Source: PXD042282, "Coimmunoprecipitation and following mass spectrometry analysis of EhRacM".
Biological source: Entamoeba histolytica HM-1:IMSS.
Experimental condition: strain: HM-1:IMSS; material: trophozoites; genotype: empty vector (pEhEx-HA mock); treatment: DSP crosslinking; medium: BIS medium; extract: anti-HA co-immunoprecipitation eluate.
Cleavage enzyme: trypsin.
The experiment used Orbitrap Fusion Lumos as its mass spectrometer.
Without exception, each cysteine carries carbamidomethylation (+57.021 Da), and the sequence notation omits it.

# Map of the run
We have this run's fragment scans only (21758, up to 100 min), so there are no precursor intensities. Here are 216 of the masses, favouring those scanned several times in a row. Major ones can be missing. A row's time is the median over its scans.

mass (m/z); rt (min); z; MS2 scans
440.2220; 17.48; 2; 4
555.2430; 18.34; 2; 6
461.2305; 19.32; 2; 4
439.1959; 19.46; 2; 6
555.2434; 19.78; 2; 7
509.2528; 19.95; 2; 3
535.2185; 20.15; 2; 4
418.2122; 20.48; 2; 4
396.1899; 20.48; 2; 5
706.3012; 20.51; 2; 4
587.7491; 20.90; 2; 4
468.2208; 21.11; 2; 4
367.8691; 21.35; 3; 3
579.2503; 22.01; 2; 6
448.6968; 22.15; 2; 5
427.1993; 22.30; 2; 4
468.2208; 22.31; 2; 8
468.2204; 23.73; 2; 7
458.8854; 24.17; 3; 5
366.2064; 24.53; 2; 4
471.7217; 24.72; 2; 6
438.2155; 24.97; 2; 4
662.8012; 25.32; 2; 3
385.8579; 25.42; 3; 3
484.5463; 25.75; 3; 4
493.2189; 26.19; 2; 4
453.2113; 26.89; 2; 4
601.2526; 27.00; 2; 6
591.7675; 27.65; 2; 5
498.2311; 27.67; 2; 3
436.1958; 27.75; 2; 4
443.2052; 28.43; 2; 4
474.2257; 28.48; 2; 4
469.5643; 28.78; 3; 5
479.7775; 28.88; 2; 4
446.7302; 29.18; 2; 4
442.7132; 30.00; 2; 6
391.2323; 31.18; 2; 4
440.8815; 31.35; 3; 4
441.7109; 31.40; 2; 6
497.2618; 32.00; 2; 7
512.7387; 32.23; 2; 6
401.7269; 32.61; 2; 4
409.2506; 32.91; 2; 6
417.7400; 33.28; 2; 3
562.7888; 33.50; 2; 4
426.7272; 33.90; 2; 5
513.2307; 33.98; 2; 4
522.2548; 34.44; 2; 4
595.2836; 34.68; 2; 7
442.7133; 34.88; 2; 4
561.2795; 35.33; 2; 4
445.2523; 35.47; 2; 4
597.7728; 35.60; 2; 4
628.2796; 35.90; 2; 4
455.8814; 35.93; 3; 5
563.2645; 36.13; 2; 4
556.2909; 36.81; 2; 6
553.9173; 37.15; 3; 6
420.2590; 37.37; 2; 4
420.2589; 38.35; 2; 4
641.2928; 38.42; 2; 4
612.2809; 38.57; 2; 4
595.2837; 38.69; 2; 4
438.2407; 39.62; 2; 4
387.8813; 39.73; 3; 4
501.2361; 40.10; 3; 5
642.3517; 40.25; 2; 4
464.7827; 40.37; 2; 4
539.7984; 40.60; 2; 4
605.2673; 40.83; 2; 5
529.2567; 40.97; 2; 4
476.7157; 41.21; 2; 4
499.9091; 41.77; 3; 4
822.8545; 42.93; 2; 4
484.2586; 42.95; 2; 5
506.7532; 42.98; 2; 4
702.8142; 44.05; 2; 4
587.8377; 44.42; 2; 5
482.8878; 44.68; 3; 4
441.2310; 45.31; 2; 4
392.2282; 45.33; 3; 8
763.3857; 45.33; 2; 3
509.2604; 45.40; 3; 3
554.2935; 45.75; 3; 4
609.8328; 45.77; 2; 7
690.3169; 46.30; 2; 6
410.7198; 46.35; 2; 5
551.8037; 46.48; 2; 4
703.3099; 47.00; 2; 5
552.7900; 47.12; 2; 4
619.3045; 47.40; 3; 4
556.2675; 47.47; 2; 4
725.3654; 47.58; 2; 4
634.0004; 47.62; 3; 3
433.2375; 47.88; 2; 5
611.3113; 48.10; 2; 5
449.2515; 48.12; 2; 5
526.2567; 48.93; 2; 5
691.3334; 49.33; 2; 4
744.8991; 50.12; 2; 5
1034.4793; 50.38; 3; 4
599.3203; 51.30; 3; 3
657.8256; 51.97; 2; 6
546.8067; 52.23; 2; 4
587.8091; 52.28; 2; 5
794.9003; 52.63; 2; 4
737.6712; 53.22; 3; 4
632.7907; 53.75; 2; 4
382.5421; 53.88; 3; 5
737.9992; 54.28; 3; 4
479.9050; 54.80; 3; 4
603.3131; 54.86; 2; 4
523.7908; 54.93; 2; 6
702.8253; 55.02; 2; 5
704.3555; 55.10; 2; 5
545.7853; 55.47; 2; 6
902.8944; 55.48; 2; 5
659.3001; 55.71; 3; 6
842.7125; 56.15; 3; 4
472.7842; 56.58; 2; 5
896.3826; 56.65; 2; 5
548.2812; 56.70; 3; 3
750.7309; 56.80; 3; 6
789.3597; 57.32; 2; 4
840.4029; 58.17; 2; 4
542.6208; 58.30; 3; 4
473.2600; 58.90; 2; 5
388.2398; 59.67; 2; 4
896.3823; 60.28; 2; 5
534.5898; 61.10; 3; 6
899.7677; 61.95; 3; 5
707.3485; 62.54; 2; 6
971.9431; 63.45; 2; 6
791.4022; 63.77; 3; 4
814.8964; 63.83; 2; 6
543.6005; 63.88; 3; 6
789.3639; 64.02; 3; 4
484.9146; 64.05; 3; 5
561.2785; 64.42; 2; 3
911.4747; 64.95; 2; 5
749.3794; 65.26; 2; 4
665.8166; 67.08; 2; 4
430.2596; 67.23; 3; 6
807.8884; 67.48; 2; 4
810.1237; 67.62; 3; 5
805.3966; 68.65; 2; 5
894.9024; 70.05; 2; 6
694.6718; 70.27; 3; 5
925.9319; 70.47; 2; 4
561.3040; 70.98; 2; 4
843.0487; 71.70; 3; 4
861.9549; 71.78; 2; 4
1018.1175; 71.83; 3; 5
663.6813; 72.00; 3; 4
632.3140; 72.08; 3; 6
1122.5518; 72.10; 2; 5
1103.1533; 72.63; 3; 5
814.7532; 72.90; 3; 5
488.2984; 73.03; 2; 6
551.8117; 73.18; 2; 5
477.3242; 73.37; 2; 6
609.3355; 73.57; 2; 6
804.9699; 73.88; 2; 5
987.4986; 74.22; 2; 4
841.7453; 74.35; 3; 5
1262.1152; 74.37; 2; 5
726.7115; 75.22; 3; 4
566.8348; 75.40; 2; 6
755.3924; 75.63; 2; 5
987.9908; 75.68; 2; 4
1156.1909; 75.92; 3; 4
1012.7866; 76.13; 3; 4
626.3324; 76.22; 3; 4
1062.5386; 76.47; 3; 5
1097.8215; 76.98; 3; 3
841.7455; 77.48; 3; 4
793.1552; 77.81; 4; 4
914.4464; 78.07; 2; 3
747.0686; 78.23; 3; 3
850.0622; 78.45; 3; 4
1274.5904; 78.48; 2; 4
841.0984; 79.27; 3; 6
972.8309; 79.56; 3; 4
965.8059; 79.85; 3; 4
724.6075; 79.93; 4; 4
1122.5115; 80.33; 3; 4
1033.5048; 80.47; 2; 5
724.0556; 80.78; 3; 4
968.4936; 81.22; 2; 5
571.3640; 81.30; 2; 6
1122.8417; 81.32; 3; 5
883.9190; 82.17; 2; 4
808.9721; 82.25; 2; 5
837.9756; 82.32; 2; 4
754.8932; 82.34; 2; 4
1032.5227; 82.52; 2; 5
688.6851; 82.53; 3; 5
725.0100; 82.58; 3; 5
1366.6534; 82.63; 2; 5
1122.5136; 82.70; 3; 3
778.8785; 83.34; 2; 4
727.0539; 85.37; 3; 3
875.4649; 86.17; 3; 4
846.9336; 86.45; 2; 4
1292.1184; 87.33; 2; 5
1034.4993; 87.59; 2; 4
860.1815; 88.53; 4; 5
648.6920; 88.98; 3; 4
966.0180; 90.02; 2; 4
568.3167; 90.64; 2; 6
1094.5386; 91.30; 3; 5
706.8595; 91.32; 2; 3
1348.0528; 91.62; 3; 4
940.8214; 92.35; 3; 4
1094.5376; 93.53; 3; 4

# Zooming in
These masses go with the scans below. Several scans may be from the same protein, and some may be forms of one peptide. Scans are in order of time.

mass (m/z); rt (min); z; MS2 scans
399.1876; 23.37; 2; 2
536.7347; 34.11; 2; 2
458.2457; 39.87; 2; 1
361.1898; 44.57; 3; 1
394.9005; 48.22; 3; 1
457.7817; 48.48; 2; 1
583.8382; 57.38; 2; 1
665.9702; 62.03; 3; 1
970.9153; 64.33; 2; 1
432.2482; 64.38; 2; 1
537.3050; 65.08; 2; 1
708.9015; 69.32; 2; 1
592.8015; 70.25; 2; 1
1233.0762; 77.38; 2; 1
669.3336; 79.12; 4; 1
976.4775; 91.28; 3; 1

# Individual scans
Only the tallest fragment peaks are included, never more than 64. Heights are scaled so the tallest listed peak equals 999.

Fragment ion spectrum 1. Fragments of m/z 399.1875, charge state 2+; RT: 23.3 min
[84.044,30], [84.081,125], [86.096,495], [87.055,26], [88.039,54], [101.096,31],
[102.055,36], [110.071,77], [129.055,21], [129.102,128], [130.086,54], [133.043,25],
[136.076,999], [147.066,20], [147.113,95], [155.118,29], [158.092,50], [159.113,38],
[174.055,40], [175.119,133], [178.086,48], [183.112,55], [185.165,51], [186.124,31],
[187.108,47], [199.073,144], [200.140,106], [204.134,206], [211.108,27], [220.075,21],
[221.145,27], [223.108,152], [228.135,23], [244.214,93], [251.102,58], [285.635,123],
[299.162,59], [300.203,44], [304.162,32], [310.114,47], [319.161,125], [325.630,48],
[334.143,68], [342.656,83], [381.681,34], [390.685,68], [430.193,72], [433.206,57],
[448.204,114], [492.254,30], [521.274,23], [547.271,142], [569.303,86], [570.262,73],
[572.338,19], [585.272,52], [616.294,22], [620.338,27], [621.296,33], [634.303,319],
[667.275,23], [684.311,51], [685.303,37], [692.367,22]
Assigned peaks:
immonium Y 136.08
y6 634.30
y2 204.13
a2 223.11
y5 547.27
y1-H2O 129.10
y3 319.16
immonium K-NH3 84.08
y4 448.20
y1 147.11
y4-H2O 430.19
b2 251.10
y1-NH3 130.09
immonium D 88.04
y2-NH3 187.11
immonium E 102.06
y2-H2O 186.12
immonium E-H2O 84.04
y6-H2O 616.29
Putative IDs:
#1 YSVEDGK | 0.99
Protein: Uncharacterized protein (EHI_107930, B1N4G5)

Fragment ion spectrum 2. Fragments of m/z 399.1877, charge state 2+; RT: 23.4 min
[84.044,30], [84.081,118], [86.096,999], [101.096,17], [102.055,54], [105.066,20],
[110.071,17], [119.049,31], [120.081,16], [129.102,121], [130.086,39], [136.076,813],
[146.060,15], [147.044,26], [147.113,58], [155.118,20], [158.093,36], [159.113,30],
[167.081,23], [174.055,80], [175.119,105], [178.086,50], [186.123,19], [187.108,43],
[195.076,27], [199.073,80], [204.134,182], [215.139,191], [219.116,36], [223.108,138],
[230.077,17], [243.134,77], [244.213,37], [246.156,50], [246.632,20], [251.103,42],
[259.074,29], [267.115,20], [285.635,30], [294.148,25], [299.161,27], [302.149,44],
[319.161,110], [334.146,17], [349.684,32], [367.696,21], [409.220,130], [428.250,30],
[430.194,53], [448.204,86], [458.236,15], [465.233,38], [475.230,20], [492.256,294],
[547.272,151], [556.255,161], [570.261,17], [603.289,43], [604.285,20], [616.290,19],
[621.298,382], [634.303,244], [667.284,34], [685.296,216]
Same precursor as scan 1 and at about the same time. The peaks in common include scan 1's b2, y1, y2, y3, y4, y5 and y6.
Assigned peaks:
immonium Y 136.08
y6 634.30
y2 204.13
y5 547.27
a2 223.11
y1-H2O 129.10
immonium K-NH3 84.08
y3 319.16
y4 448.20
y1 147.11
immonium E 102.06
y4-H2O 430.19
y2-NH3 187.11
b2 251.10
y1-NH3 130.09
immonium E-H2O 84.04
y6-H2O 616.29
y2-H2O 186.12
Putative IDs:
#1 YSVEDGK | 0.99
Protein: Uncharacterized protein (EHI_107930, B1N4G5)

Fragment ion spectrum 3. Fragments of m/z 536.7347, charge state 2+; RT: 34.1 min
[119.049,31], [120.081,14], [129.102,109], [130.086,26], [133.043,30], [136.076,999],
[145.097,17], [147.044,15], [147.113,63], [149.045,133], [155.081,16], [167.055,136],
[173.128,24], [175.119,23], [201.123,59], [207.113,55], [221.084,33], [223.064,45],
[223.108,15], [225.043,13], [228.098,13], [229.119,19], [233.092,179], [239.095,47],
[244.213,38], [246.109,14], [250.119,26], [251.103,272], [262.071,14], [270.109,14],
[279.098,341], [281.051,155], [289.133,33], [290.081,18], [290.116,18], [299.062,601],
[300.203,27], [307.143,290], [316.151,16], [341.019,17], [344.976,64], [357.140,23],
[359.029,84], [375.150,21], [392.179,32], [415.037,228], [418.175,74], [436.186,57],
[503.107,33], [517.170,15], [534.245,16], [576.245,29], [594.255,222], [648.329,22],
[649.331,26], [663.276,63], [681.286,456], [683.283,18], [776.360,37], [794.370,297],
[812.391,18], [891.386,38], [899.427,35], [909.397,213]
Assigned peaks:
immonium Y 136.08
y6 681.29
b2 279.10
y7 794.37
y2 307.14
a2 251.10
y5 594.26
y8 909.40
y1-H2O 129.10
y3-H2O 418.18
y6-H2O 663.28
y1 147.11
internal LS 201.12
y3 436.19
y8-H2O 891.39
y7-H2O 776.36
y2-H2O 289.13
b3 392.18
immonium C(cam) 133.04
y5-H2O 576.25
y1-NH3 130.09
internal LS-CO 173.13
internal SGTE 375.15
internal DL 229.12
internal EC 290.08
y2-NH3 290.12
internal DLS 316.15
internal SGT 246.11
internal SGT-H2O 228.10
Putative IDs:
#1 YDLSGTECK | 0.99
Protein: Uncharacterized protein (EHI_107930, B1N4G5)

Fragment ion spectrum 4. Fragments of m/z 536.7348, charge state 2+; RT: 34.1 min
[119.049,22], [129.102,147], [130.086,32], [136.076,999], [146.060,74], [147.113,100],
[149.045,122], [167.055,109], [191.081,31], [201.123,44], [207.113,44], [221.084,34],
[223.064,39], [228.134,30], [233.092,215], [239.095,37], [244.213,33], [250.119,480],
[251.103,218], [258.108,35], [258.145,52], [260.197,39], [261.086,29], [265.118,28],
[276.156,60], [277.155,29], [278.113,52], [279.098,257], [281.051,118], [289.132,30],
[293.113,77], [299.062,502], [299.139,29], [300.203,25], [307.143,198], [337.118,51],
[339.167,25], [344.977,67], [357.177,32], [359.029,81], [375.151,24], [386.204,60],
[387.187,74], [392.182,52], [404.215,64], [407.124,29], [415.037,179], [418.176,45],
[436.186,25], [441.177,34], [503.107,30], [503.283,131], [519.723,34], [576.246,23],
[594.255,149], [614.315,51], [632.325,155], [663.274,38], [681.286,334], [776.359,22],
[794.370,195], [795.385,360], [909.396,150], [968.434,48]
The same precursor as scan 3 and at about the same time. Shared peaks include that scan's b3, y1, y2, y3, y5, y6, y7 and y8.
Assigned peaks:
immonium Y 136.08
y6 681.29
b2 279.10
a2 251.10
y2 307.14
y7 794.37
y8 909.40
y5 594.26
y1-H2O 129.10
y1 147.11
b3 392.18
internal LSG 258.15
y3-H2O 418.18
internal LS 201.12
y6-H2O 663.27
y1-NH3 130.09
y2-H2O 289.13
b2-H2O 261.09
y3 436.19
internal SGTE 375.15
y5-H2O 576.25
y7-H2O 776.36
Putative IDs:
#1 YDLSGTECK | 0.99
Protein: Uncharacterized protein (EHI_107930, B1N4G5)

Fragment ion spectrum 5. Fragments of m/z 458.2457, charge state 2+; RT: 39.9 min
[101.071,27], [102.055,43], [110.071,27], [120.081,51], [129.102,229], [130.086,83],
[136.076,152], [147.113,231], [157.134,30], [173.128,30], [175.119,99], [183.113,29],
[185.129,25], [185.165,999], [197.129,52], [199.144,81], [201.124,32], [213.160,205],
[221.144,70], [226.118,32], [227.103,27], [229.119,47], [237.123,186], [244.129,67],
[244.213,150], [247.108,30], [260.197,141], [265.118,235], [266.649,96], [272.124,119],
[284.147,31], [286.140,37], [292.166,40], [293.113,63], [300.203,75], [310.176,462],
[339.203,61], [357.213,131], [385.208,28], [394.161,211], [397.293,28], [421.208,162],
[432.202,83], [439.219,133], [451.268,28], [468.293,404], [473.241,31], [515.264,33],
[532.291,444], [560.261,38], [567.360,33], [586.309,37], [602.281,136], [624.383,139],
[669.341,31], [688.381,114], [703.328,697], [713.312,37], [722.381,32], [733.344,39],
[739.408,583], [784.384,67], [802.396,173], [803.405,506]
Assigned peaks:
a2 185.17
y5 703.33
y2 310.18
y1 147.11
y1-H2O 129.10
internal TYE 394.16
b2 213.16
y6 802.40
y3-H2O 421.21
immonium Y 136.08
y4 602.28
y3 439.22
y1-NH3 130.09
y6-H2O 784.38
immonium E 102.06
y2-H2O 292.17
Putative IDs:
#1 LVTYEYK | 0.99
Protein: Uncharacterized protein (EHI_107930, B1N4G5)

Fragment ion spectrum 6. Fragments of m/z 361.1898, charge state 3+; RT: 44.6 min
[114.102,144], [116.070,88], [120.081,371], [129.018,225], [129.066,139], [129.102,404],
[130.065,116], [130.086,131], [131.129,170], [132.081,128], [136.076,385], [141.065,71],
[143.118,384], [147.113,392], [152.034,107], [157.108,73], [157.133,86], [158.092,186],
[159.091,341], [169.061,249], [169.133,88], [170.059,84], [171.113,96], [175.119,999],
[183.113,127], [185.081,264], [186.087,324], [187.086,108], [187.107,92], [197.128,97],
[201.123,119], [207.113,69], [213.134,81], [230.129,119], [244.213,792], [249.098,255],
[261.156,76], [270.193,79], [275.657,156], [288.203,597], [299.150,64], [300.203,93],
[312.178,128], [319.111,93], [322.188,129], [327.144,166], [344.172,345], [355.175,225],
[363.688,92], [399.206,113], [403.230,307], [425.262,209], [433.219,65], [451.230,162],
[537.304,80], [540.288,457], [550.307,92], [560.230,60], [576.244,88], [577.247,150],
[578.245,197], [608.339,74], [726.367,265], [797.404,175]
Assigned peaks:
y1 175.12
y4 540.29
immonium W 159.09
b2 186.09
y5 726.37
b2-NH3 169.06
y5-NH3++ 355.18
y3 425.26
a2 158.09
y6 797.40
y2 312.18
y6++ 399.21
y5++ 363.69
y3++ 213.13
y1-H2O 157.11
Putative IDs:
#1 GQVAWDLHR | 0.99
Protein: MMS19 nucleotide excision repair protein (EHI_129310, C4M9W4)

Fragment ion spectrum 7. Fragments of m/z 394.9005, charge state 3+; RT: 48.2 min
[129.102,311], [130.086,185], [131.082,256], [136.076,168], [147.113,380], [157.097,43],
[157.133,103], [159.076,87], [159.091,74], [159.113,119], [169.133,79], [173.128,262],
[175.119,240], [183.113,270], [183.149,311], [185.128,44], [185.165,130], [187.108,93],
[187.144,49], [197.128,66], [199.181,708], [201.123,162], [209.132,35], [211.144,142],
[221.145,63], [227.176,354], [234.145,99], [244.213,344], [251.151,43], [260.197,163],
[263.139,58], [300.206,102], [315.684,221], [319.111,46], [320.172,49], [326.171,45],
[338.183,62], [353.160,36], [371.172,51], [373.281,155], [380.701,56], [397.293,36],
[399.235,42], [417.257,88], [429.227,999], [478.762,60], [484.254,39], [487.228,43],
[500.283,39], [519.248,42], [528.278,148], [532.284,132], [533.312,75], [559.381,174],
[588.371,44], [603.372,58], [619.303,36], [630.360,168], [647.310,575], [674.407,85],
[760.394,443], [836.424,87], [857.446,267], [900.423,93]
Assigned peaks:
y7++ 429.23
a2 199.18
y5 647.31
y6 760.39
b2 227.18
y7 857.45
y1 175.12
y4 532.28
y3 417.26
y8++ 478.76
y6++ 380.70
internal PLD 326.17
y3++ 209.13
Putative IDs:
#1 LLVPLDDNKR | 0.99
Protein: MMS19 nucleotide excision repair protein (EHI_129310, C4M9W4)

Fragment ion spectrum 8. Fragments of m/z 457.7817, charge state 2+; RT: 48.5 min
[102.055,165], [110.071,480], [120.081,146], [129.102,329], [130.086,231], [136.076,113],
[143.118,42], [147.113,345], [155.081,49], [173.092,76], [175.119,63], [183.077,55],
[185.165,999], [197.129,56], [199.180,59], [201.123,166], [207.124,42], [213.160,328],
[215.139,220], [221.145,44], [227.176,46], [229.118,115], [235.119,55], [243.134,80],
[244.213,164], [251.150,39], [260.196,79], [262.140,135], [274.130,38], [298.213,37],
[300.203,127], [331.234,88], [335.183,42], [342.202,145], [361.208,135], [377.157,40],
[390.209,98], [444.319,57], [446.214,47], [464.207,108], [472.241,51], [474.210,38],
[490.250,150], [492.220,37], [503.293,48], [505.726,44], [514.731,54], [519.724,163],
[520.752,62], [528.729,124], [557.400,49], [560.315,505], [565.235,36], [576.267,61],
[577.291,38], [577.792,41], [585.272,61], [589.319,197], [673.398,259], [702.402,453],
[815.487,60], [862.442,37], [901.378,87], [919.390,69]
Assigned peaks:
a2 185.17
y6 702.40
y1 147.11
y1-H2O 129.10
b2 213.16
y1-NH3 130.09
y5 589.32
immonium E 102.06
y4 490.25
internal IVE 342.20
y3 361.21
y2 262.14
y7 815.49
y4-H2O 472.24
Putative IDs:
#1 VIIVEVDK | 0.99
Protein: Uncharacterized protein (EHI_107930, B1N4G5)
Probably mixed in: ELIGINTR (2+), giving y1 175.12, b2 243.13, y3 390.21, y4 503.29, y5 560.32, y6 673.40

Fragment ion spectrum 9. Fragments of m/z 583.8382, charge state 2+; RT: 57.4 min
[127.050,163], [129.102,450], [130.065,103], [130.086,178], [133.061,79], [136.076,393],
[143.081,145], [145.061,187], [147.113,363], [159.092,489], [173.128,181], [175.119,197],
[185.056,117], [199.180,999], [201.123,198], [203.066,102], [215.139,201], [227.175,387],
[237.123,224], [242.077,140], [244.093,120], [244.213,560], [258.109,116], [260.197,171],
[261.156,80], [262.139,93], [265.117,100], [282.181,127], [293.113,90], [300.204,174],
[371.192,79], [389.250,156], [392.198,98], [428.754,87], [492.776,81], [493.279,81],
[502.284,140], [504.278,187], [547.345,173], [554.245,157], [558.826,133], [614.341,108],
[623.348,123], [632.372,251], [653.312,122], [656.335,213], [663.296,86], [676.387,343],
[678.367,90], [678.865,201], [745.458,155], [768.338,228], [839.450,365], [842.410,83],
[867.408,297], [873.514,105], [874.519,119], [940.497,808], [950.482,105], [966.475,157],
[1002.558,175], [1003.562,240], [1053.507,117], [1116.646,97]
Assigned peaks:
a2 199.18
y8 940.50
y1-H2O 129.10
immonium Y 136.08
b2 227.18
y7 839.45
y1 147.11
y6 676.39
y1-NH3 130.09
b9-H2O 1002.56
y5 547.35
y2 260.20
Putative IDs:
#1 LLTYESTVLK | 0.99
Protein: MMS19 nucleotide excision repair protein (EHI_129310, C4M9W4)
Probably mixed in: GSDDQEIEQIKDTIR (3+), giving b2 145.06, y1 175.12, y3 389.25, y4 504.28, y5 632.37, y6 745.46, y7 873.51

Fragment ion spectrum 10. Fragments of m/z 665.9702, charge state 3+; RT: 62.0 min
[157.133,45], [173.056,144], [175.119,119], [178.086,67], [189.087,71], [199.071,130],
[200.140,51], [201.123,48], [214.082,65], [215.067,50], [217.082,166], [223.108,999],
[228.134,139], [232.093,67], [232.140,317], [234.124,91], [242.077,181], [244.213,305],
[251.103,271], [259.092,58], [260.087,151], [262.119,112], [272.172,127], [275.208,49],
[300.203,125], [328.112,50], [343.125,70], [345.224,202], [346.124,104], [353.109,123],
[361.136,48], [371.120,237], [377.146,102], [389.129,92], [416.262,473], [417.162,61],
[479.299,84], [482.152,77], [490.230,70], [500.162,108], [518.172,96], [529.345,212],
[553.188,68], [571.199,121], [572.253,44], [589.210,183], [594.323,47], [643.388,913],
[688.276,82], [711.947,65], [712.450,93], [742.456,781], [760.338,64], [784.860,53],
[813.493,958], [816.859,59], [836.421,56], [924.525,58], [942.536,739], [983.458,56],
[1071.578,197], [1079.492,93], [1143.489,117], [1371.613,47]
Assigned peaks:
a2 223.11
b2 251.10
y9 1143.49
y9-CH4SO 1079.49
y4 479.30
y13++ 816.86
y8 983.46
y7 836.42
y13-CH4SO++ 784.86
y2 275.21
y5 594.32
y11 1371.61
y9++ 572.25
Putative IDs:
#1 SYINFDICM[Oxidation]NQDGFKK | 0.99
Protein: Uncharacterized protein (EHI_107930, B1N4G5)

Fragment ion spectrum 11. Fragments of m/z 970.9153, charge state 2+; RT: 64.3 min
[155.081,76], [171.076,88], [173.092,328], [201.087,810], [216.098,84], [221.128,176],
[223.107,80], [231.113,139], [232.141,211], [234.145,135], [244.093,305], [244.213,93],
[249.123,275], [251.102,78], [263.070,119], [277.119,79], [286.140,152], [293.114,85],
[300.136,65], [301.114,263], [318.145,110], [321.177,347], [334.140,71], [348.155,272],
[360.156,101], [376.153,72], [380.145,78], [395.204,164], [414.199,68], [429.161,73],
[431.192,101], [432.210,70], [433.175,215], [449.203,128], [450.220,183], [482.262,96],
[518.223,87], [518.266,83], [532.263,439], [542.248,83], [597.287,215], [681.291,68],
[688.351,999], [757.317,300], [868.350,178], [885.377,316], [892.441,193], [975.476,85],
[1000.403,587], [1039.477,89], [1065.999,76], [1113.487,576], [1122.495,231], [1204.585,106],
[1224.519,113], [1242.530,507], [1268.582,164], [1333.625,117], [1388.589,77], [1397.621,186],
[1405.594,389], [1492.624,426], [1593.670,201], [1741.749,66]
Assigned peaks:
b2 201.09
y8 1000.40
y9 1113.49
y10 1242.53
y12 1492.62
y11 1405.59
y3 321.18
a2 173.09
y7 885.38
internal DQ 244.09
y6 757.32
internal FT 249.12
b3 348.16
y5 597.29
y13 1593.67
y4 450.22
y7-NH3 868.35
internal FT-CO 221.13
internal FT-H2O 231.11
y2 234.15
b4 449.20
y10-H2O 1224.52
b4-H2O 431.19
b5-H2O 518.22
internal YE 293.11
internal DQ-CO 216.10
internal SY-CO 223.11
internal EF 277.12
internal SY 251.10
internal SYE 380.15
y4-H2O 432.21
b6-H2O 681.29
Putative IDs:
#1 AEFTSYELDQCFESSK | 0.99
Protein: Uncharacterized protein (EHI_107930, B1N4G5)

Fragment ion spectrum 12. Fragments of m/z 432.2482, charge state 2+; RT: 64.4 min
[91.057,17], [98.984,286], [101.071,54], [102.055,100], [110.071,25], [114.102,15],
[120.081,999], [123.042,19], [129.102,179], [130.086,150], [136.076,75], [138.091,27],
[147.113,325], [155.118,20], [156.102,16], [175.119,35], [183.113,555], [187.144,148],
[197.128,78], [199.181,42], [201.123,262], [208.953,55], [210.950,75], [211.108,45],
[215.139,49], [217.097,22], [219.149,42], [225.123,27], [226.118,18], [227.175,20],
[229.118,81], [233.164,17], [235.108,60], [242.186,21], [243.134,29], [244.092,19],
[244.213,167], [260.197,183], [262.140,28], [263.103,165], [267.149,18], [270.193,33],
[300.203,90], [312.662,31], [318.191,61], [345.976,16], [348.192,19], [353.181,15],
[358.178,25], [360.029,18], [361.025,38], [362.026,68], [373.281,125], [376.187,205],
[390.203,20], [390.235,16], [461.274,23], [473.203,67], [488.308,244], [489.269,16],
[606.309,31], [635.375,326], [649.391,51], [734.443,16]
Assigned peaks:
immonium F 120.08
y5 635.38
y1 147.11
a2 201.12
y4 488.31
b3 376.19
y2 260.20
y1-H2O 129.10
internal FD 263.10
y1-NH3 130.09
y3 373.28
a1 102.06
b2 229.12
b4-H2O 473.20
y5++ 318.19
internal FD-CO 235.11
b2-H2O 211.11
internal LI-CO 199.18
b3-H2O 358.18
y2-H2O 242.19
internal LI 227.18
a3 348.19
y6 734.44
internal FDLI 489.27
Putative IDs:
#1 EVFDLIK | 0.95
Protein: MMS19 nucleotide excision repair protein (EHI_129310, C4M9W4)

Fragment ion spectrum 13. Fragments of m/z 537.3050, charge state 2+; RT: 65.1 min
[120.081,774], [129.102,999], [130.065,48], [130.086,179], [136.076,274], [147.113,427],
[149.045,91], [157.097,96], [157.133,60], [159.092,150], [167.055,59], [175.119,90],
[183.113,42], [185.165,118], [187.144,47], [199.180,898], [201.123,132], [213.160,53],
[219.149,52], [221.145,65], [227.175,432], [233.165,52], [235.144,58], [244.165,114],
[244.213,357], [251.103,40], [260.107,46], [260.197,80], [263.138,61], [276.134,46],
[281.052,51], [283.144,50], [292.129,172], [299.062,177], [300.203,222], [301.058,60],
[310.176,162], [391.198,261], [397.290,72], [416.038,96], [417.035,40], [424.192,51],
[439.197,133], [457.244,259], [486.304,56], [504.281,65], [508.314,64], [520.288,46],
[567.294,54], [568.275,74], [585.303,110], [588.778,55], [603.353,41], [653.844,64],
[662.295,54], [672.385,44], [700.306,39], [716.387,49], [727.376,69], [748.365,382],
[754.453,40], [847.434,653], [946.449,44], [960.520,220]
Assigned peaks:
y1-H2O 129.10
a2 199.18
immonium F 120.08
y6 847.43
b2 227.18
y1 147.11
y5 748.37
immonium Y 136.08
internal VYQ 391.20
y3 457.24
y7 960.52
y1-NH3 130.09
internal YQ 292.13
y2 310.18
internal YQF 439.20
internal LV-CO 185.17
y4 585.30
y4-NH3 568.28
internal LVYQ 504.28
internal VY 263.14
internal VY-CO 235.14
y4-H2O 567.29
internal LV 213.16
internal QF 276.13
Putative IDs:
#1 ILVYQFYK | 0.99
Protein: MMS19 nucleotide excision repair protein (EHI_129310, C4M9W4)

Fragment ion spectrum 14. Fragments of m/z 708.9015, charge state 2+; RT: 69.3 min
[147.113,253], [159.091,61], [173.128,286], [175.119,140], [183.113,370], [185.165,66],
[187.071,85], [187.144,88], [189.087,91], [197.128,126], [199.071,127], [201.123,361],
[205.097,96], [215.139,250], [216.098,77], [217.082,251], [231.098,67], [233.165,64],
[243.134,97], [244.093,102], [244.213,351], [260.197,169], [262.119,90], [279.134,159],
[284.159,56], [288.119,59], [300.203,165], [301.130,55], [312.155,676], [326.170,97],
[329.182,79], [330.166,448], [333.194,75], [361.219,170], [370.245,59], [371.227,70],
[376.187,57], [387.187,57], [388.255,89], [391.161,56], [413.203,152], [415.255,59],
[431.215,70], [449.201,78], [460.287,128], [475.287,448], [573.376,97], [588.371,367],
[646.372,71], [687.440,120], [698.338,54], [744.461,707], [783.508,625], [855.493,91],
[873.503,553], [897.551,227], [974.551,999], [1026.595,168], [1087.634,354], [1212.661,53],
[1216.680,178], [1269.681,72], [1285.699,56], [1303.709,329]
Assigned peaks:
y9 974.55
y7 744.46
b3-H2O 312.16
y8 873.50
b3 330.17
y4 475.29
b2-H2O 183.11
y5 588.37
b2 201.12
y10 1087.63
y12 1303.71
a2 173.13
y1 147.11
internal SE 217.08
internal LT 215.14
y11 1216.68
y2 260.20
internal SE-H2O 199.07
internal LT-H2O 197.13
y6 687.44
internal EL 243.13
internal SE-CO 189.09
y8-H2O 855.49
y3 388.26
internal LT-CO 187.14
internal EG 187.07
internal LSQ 329.18
internal SQ 216.10
internal SELT 431.22
y3-NH3 371.23
internal TE 231.10
y3-H2O 370.25
internal TEG 288.12
internal TEGV 387.19
y12-H2O 1285.70
Putative IDs:
#1 ISELTEGVLSQLK | 0.99
Protein: MMS19 nucleotide excision repair protein (EHI_129310, C4M9W4)

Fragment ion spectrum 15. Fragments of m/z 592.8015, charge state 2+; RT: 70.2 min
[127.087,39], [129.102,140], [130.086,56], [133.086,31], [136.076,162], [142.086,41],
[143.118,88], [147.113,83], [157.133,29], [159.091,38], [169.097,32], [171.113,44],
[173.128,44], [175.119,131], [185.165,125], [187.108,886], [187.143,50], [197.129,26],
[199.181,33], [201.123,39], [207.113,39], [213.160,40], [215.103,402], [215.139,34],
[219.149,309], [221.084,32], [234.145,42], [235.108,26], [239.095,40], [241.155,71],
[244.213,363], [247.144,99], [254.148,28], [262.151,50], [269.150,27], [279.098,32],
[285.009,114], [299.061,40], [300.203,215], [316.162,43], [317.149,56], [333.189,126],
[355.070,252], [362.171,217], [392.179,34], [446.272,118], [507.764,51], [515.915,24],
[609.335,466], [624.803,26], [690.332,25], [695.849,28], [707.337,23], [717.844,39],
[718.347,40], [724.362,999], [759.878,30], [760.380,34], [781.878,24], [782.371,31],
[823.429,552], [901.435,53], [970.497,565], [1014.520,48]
Assigned peaks:
y6 724.36
a2 187.11
y8 970.50
y7 823.43
y5 609.34
b2 215.10
internal VF-CO 219.15
b3 362.17
immonium Y 136.08
y1 175.12
y3 333.19
y4 446.27
internal VF 247.14
y2 262.15
y3-NH3 316.16
internal DYL 392.18
internal DY 279.10
y6-NH3 707.34
Putative IDs:
#1 DVFVDYLASR | 0.99
Protein: MMS19 nucleotide excision repair protein (EHI_129310, C4M9W4)

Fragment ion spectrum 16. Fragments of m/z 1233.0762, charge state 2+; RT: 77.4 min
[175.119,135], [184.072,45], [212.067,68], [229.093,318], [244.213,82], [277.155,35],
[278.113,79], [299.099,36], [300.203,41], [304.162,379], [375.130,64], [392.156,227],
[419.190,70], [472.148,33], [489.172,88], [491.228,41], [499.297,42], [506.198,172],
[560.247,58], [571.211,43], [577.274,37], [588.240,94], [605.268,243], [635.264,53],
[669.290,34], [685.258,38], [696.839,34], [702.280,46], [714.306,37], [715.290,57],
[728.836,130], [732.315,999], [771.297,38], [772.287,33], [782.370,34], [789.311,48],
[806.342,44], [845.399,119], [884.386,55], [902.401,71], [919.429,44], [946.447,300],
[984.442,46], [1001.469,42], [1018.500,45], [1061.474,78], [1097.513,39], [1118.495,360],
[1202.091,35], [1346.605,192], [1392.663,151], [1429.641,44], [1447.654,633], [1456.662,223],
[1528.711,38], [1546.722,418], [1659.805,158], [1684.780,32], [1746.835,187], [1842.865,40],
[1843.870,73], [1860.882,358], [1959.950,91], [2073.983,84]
Assigned peaks:
y6 732.32
y13 1447.65
y14 1546.72
y2 304.16
y10 1118.50
y17 1860.88
b2 229.09
y8 946.45
b5 605.27
b3 392.16
y12 1346.61
y16 1746.84
b4 506.20
y15 1659.81
y1 175.12
y7 845.40
b5-NH3 588.24
y18 1959.95
b4-NH3 489.17
y19 2073.98
internal NY 278.11
y9 1061.47
y17-NH3 1843.87
b8-NH3 902.40
y3 419.19
b2-NH3 212.07
b3-NH3 375.13
y6-NH3 715.29
y5 635.26
b7-NH3 789.31
b6-NH3 702.28
b9 1018.50
b7 806.34
b8 919.43
y13-H2O 1429.64
b9-NH3 1001.47
internal NYNV 491.23
y17-H2O 1842.87
y14-H2O 1528.71
y6-H2O 714.31
a5 577.27
Putative IDs:
#1 NNYNVNSLVTDLGDTLPSEDER | 0.99
Protein: MMS19 nucleotide excision repair protein (EHI_129310, C4M9W4)

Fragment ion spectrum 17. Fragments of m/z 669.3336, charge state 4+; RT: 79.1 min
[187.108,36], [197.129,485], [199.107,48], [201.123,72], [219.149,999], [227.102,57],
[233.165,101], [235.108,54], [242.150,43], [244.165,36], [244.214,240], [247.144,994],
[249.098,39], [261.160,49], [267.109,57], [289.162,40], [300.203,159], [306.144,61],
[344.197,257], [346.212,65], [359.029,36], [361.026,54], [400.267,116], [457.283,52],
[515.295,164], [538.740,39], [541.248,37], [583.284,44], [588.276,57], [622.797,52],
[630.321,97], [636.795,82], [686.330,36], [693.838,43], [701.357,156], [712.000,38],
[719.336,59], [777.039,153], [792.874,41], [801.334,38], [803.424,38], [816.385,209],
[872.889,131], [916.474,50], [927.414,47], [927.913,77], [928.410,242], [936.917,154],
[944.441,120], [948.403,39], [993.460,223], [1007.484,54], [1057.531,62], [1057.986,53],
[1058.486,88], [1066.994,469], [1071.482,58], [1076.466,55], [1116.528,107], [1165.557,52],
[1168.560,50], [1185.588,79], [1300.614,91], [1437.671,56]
Assigned peaks:
a2 219.15
b2 247.14
internal VP 197.13
y17++ 1066.99
internal FVP 344.20
y15-NH3++ 928.41
y16++ 993.46
y7 816.39
y4 515.30
y6 701.36
y15++ 936.92
y19+++ 777.04
y14++ 872.89
y8 944.44
y3 400.27
y18++ 1116.53
internal FI-CO 233.17
y5 630.32
y11 1300.61
y17-NH3++ 1058.49
y10 1185.59
y15-H2O++ 927.91
b3 346.21
y9 1057.53
y12++ 719.34
y12 1437.67
y17-H2O++ 1057.99
internal PVFI 457.28
y10-NH3 1168.56
internal FI 261.16
y8-NH3 927.41
internal IQ 242.15
y13++ 792.87
y2 244.17
Putative IDs:
#1 VFVPVFIQCFHDQLQDADDRPK | 0.99
Protein: MMS19 nucleotide excision repair protein (EHI_129310, C4M9W4)

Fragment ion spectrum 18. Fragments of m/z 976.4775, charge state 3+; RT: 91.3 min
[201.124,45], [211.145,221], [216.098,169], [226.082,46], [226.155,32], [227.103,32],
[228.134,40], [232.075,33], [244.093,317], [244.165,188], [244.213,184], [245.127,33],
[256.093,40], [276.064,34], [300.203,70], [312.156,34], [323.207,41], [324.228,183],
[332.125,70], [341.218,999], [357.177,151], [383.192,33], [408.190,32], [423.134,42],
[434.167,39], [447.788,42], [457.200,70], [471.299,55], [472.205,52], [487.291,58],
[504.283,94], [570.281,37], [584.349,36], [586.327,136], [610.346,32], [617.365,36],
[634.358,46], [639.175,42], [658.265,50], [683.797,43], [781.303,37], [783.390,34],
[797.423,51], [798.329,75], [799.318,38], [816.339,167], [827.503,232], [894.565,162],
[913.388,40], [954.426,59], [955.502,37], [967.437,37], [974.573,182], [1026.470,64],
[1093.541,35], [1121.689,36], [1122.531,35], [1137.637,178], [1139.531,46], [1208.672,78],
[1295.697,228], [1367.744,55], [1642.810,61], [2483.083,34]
Assigned peaks:
y3 341.22
b2 244.09
y7 827.50
y11 1295.70
internal PL 211.15
y2 244.17
internal PLL 324.23
y8 974.57
y9 1137.64
a2 216.10
b8 816.34
b3 357.18
internal PLLFD 586.33
y4 504.28
y10 1208.67
b8-H2O 798.33
b10 1026.47
internal PILY 487.29
internal PLLF 471.30
b4 472.21
b6 658.27
b2-H2O 226.08
internal FDC 423.13
y3-H2O 323.21
b9 913.39
b8-NH3 799.32
y5 617.37
internal PILYP 584.35
b11-NH3 1122.53
internal DC 276.06
internal CA 232.08
internal FP 245.13
y2-H2O 226.16
internal YFP 408.19
Putative IDs:
#1 NEIDADSAPLLFDCASAYFPILYPPK | 0.99
Protein: MMS19 nucleotide excision repair protein (EHI_129310, C4M9W4)

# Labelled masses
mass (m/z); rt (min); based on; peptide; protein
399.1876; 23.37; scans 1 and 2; YSVEDGK; Uncharacterized protein (B1N4G5)
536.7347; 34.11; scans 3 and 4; YDLSGTECK; Uncharacterized protein (B1N4G5)
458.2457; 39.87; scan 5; LVTYEYK; Uncharacterized protein (B1N4G5)
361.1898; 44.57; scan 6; GQVAWDLHR; MMS19 nucleotide excision repair protein (C4M9W4)
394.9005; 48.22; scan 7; LLVPLDDNKR; MMS19 nucleotide excision repair protein (C4M9W4)
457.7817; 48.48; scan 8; VIIVEVDK; Uncharacterized protein (B1N4G5)
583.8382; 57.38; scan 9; LLTYESTVLK; MMS19 nucleotide excision repair protein (C4M9W4)
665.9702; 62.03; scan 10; SYINFDICM[Oxidation]NQDGFKK; Uncharacterized protein (B1N4G5)
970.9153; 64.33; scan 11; AEFTSYELDQCFESSK; Uncharacterized protein (B1N4G5)
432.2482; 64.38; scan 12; EVFDLIK; MMS19 nucleotide excision repair protein (C4M9W4)
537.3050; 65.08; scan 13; ILVYQFYK; MMS19 nucleotide excision repair protein (C4M9W4)
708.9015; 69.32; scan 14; ISELTEGVLSQLK; MMS19 nucleotide excision repair protein (C4M9W4)
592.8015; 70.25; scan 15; DVFVDYLASR; MMS19 nucleotide excision repair protein (C4M9W4)
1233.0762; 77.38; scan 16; NNYNVNSLVTDLGDTLPSEDER; MMS19 nucleotide excision repair protein (C4M9W4)
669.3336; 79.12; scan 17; VFVPVFIQCFHDQLQDADDRPK; MMS19 nucleotide excision repair protein (C4M9W4)
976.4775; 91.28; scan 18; NEIDADSAPLLFDCASAYFPILYPPK; MMS19 nucleotide excision repair protein (C4M9W4)

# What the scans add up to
- Scans 1, 2, 3, 4, 5, 8, 10 and 11: 6 peptides of Uncharacterized protein (EHI_107930, B1N4G5). These scans cover residues 29-44, 96-104, 112-141 and 154-161 of its 194 residues.
- Scans 6, 7, 9, 12, 13, 14, 15, 16, 17 and 18: 10 peptides of MMS19 nucleotide excision repair protein (EHI_129310, C4M9W4). These scans cover residues 31-52, 76-85, 133-140, 170-176, 182-207, 354-375, 404-412, 575-587, 741-750 and 842-851 of its 868 residues.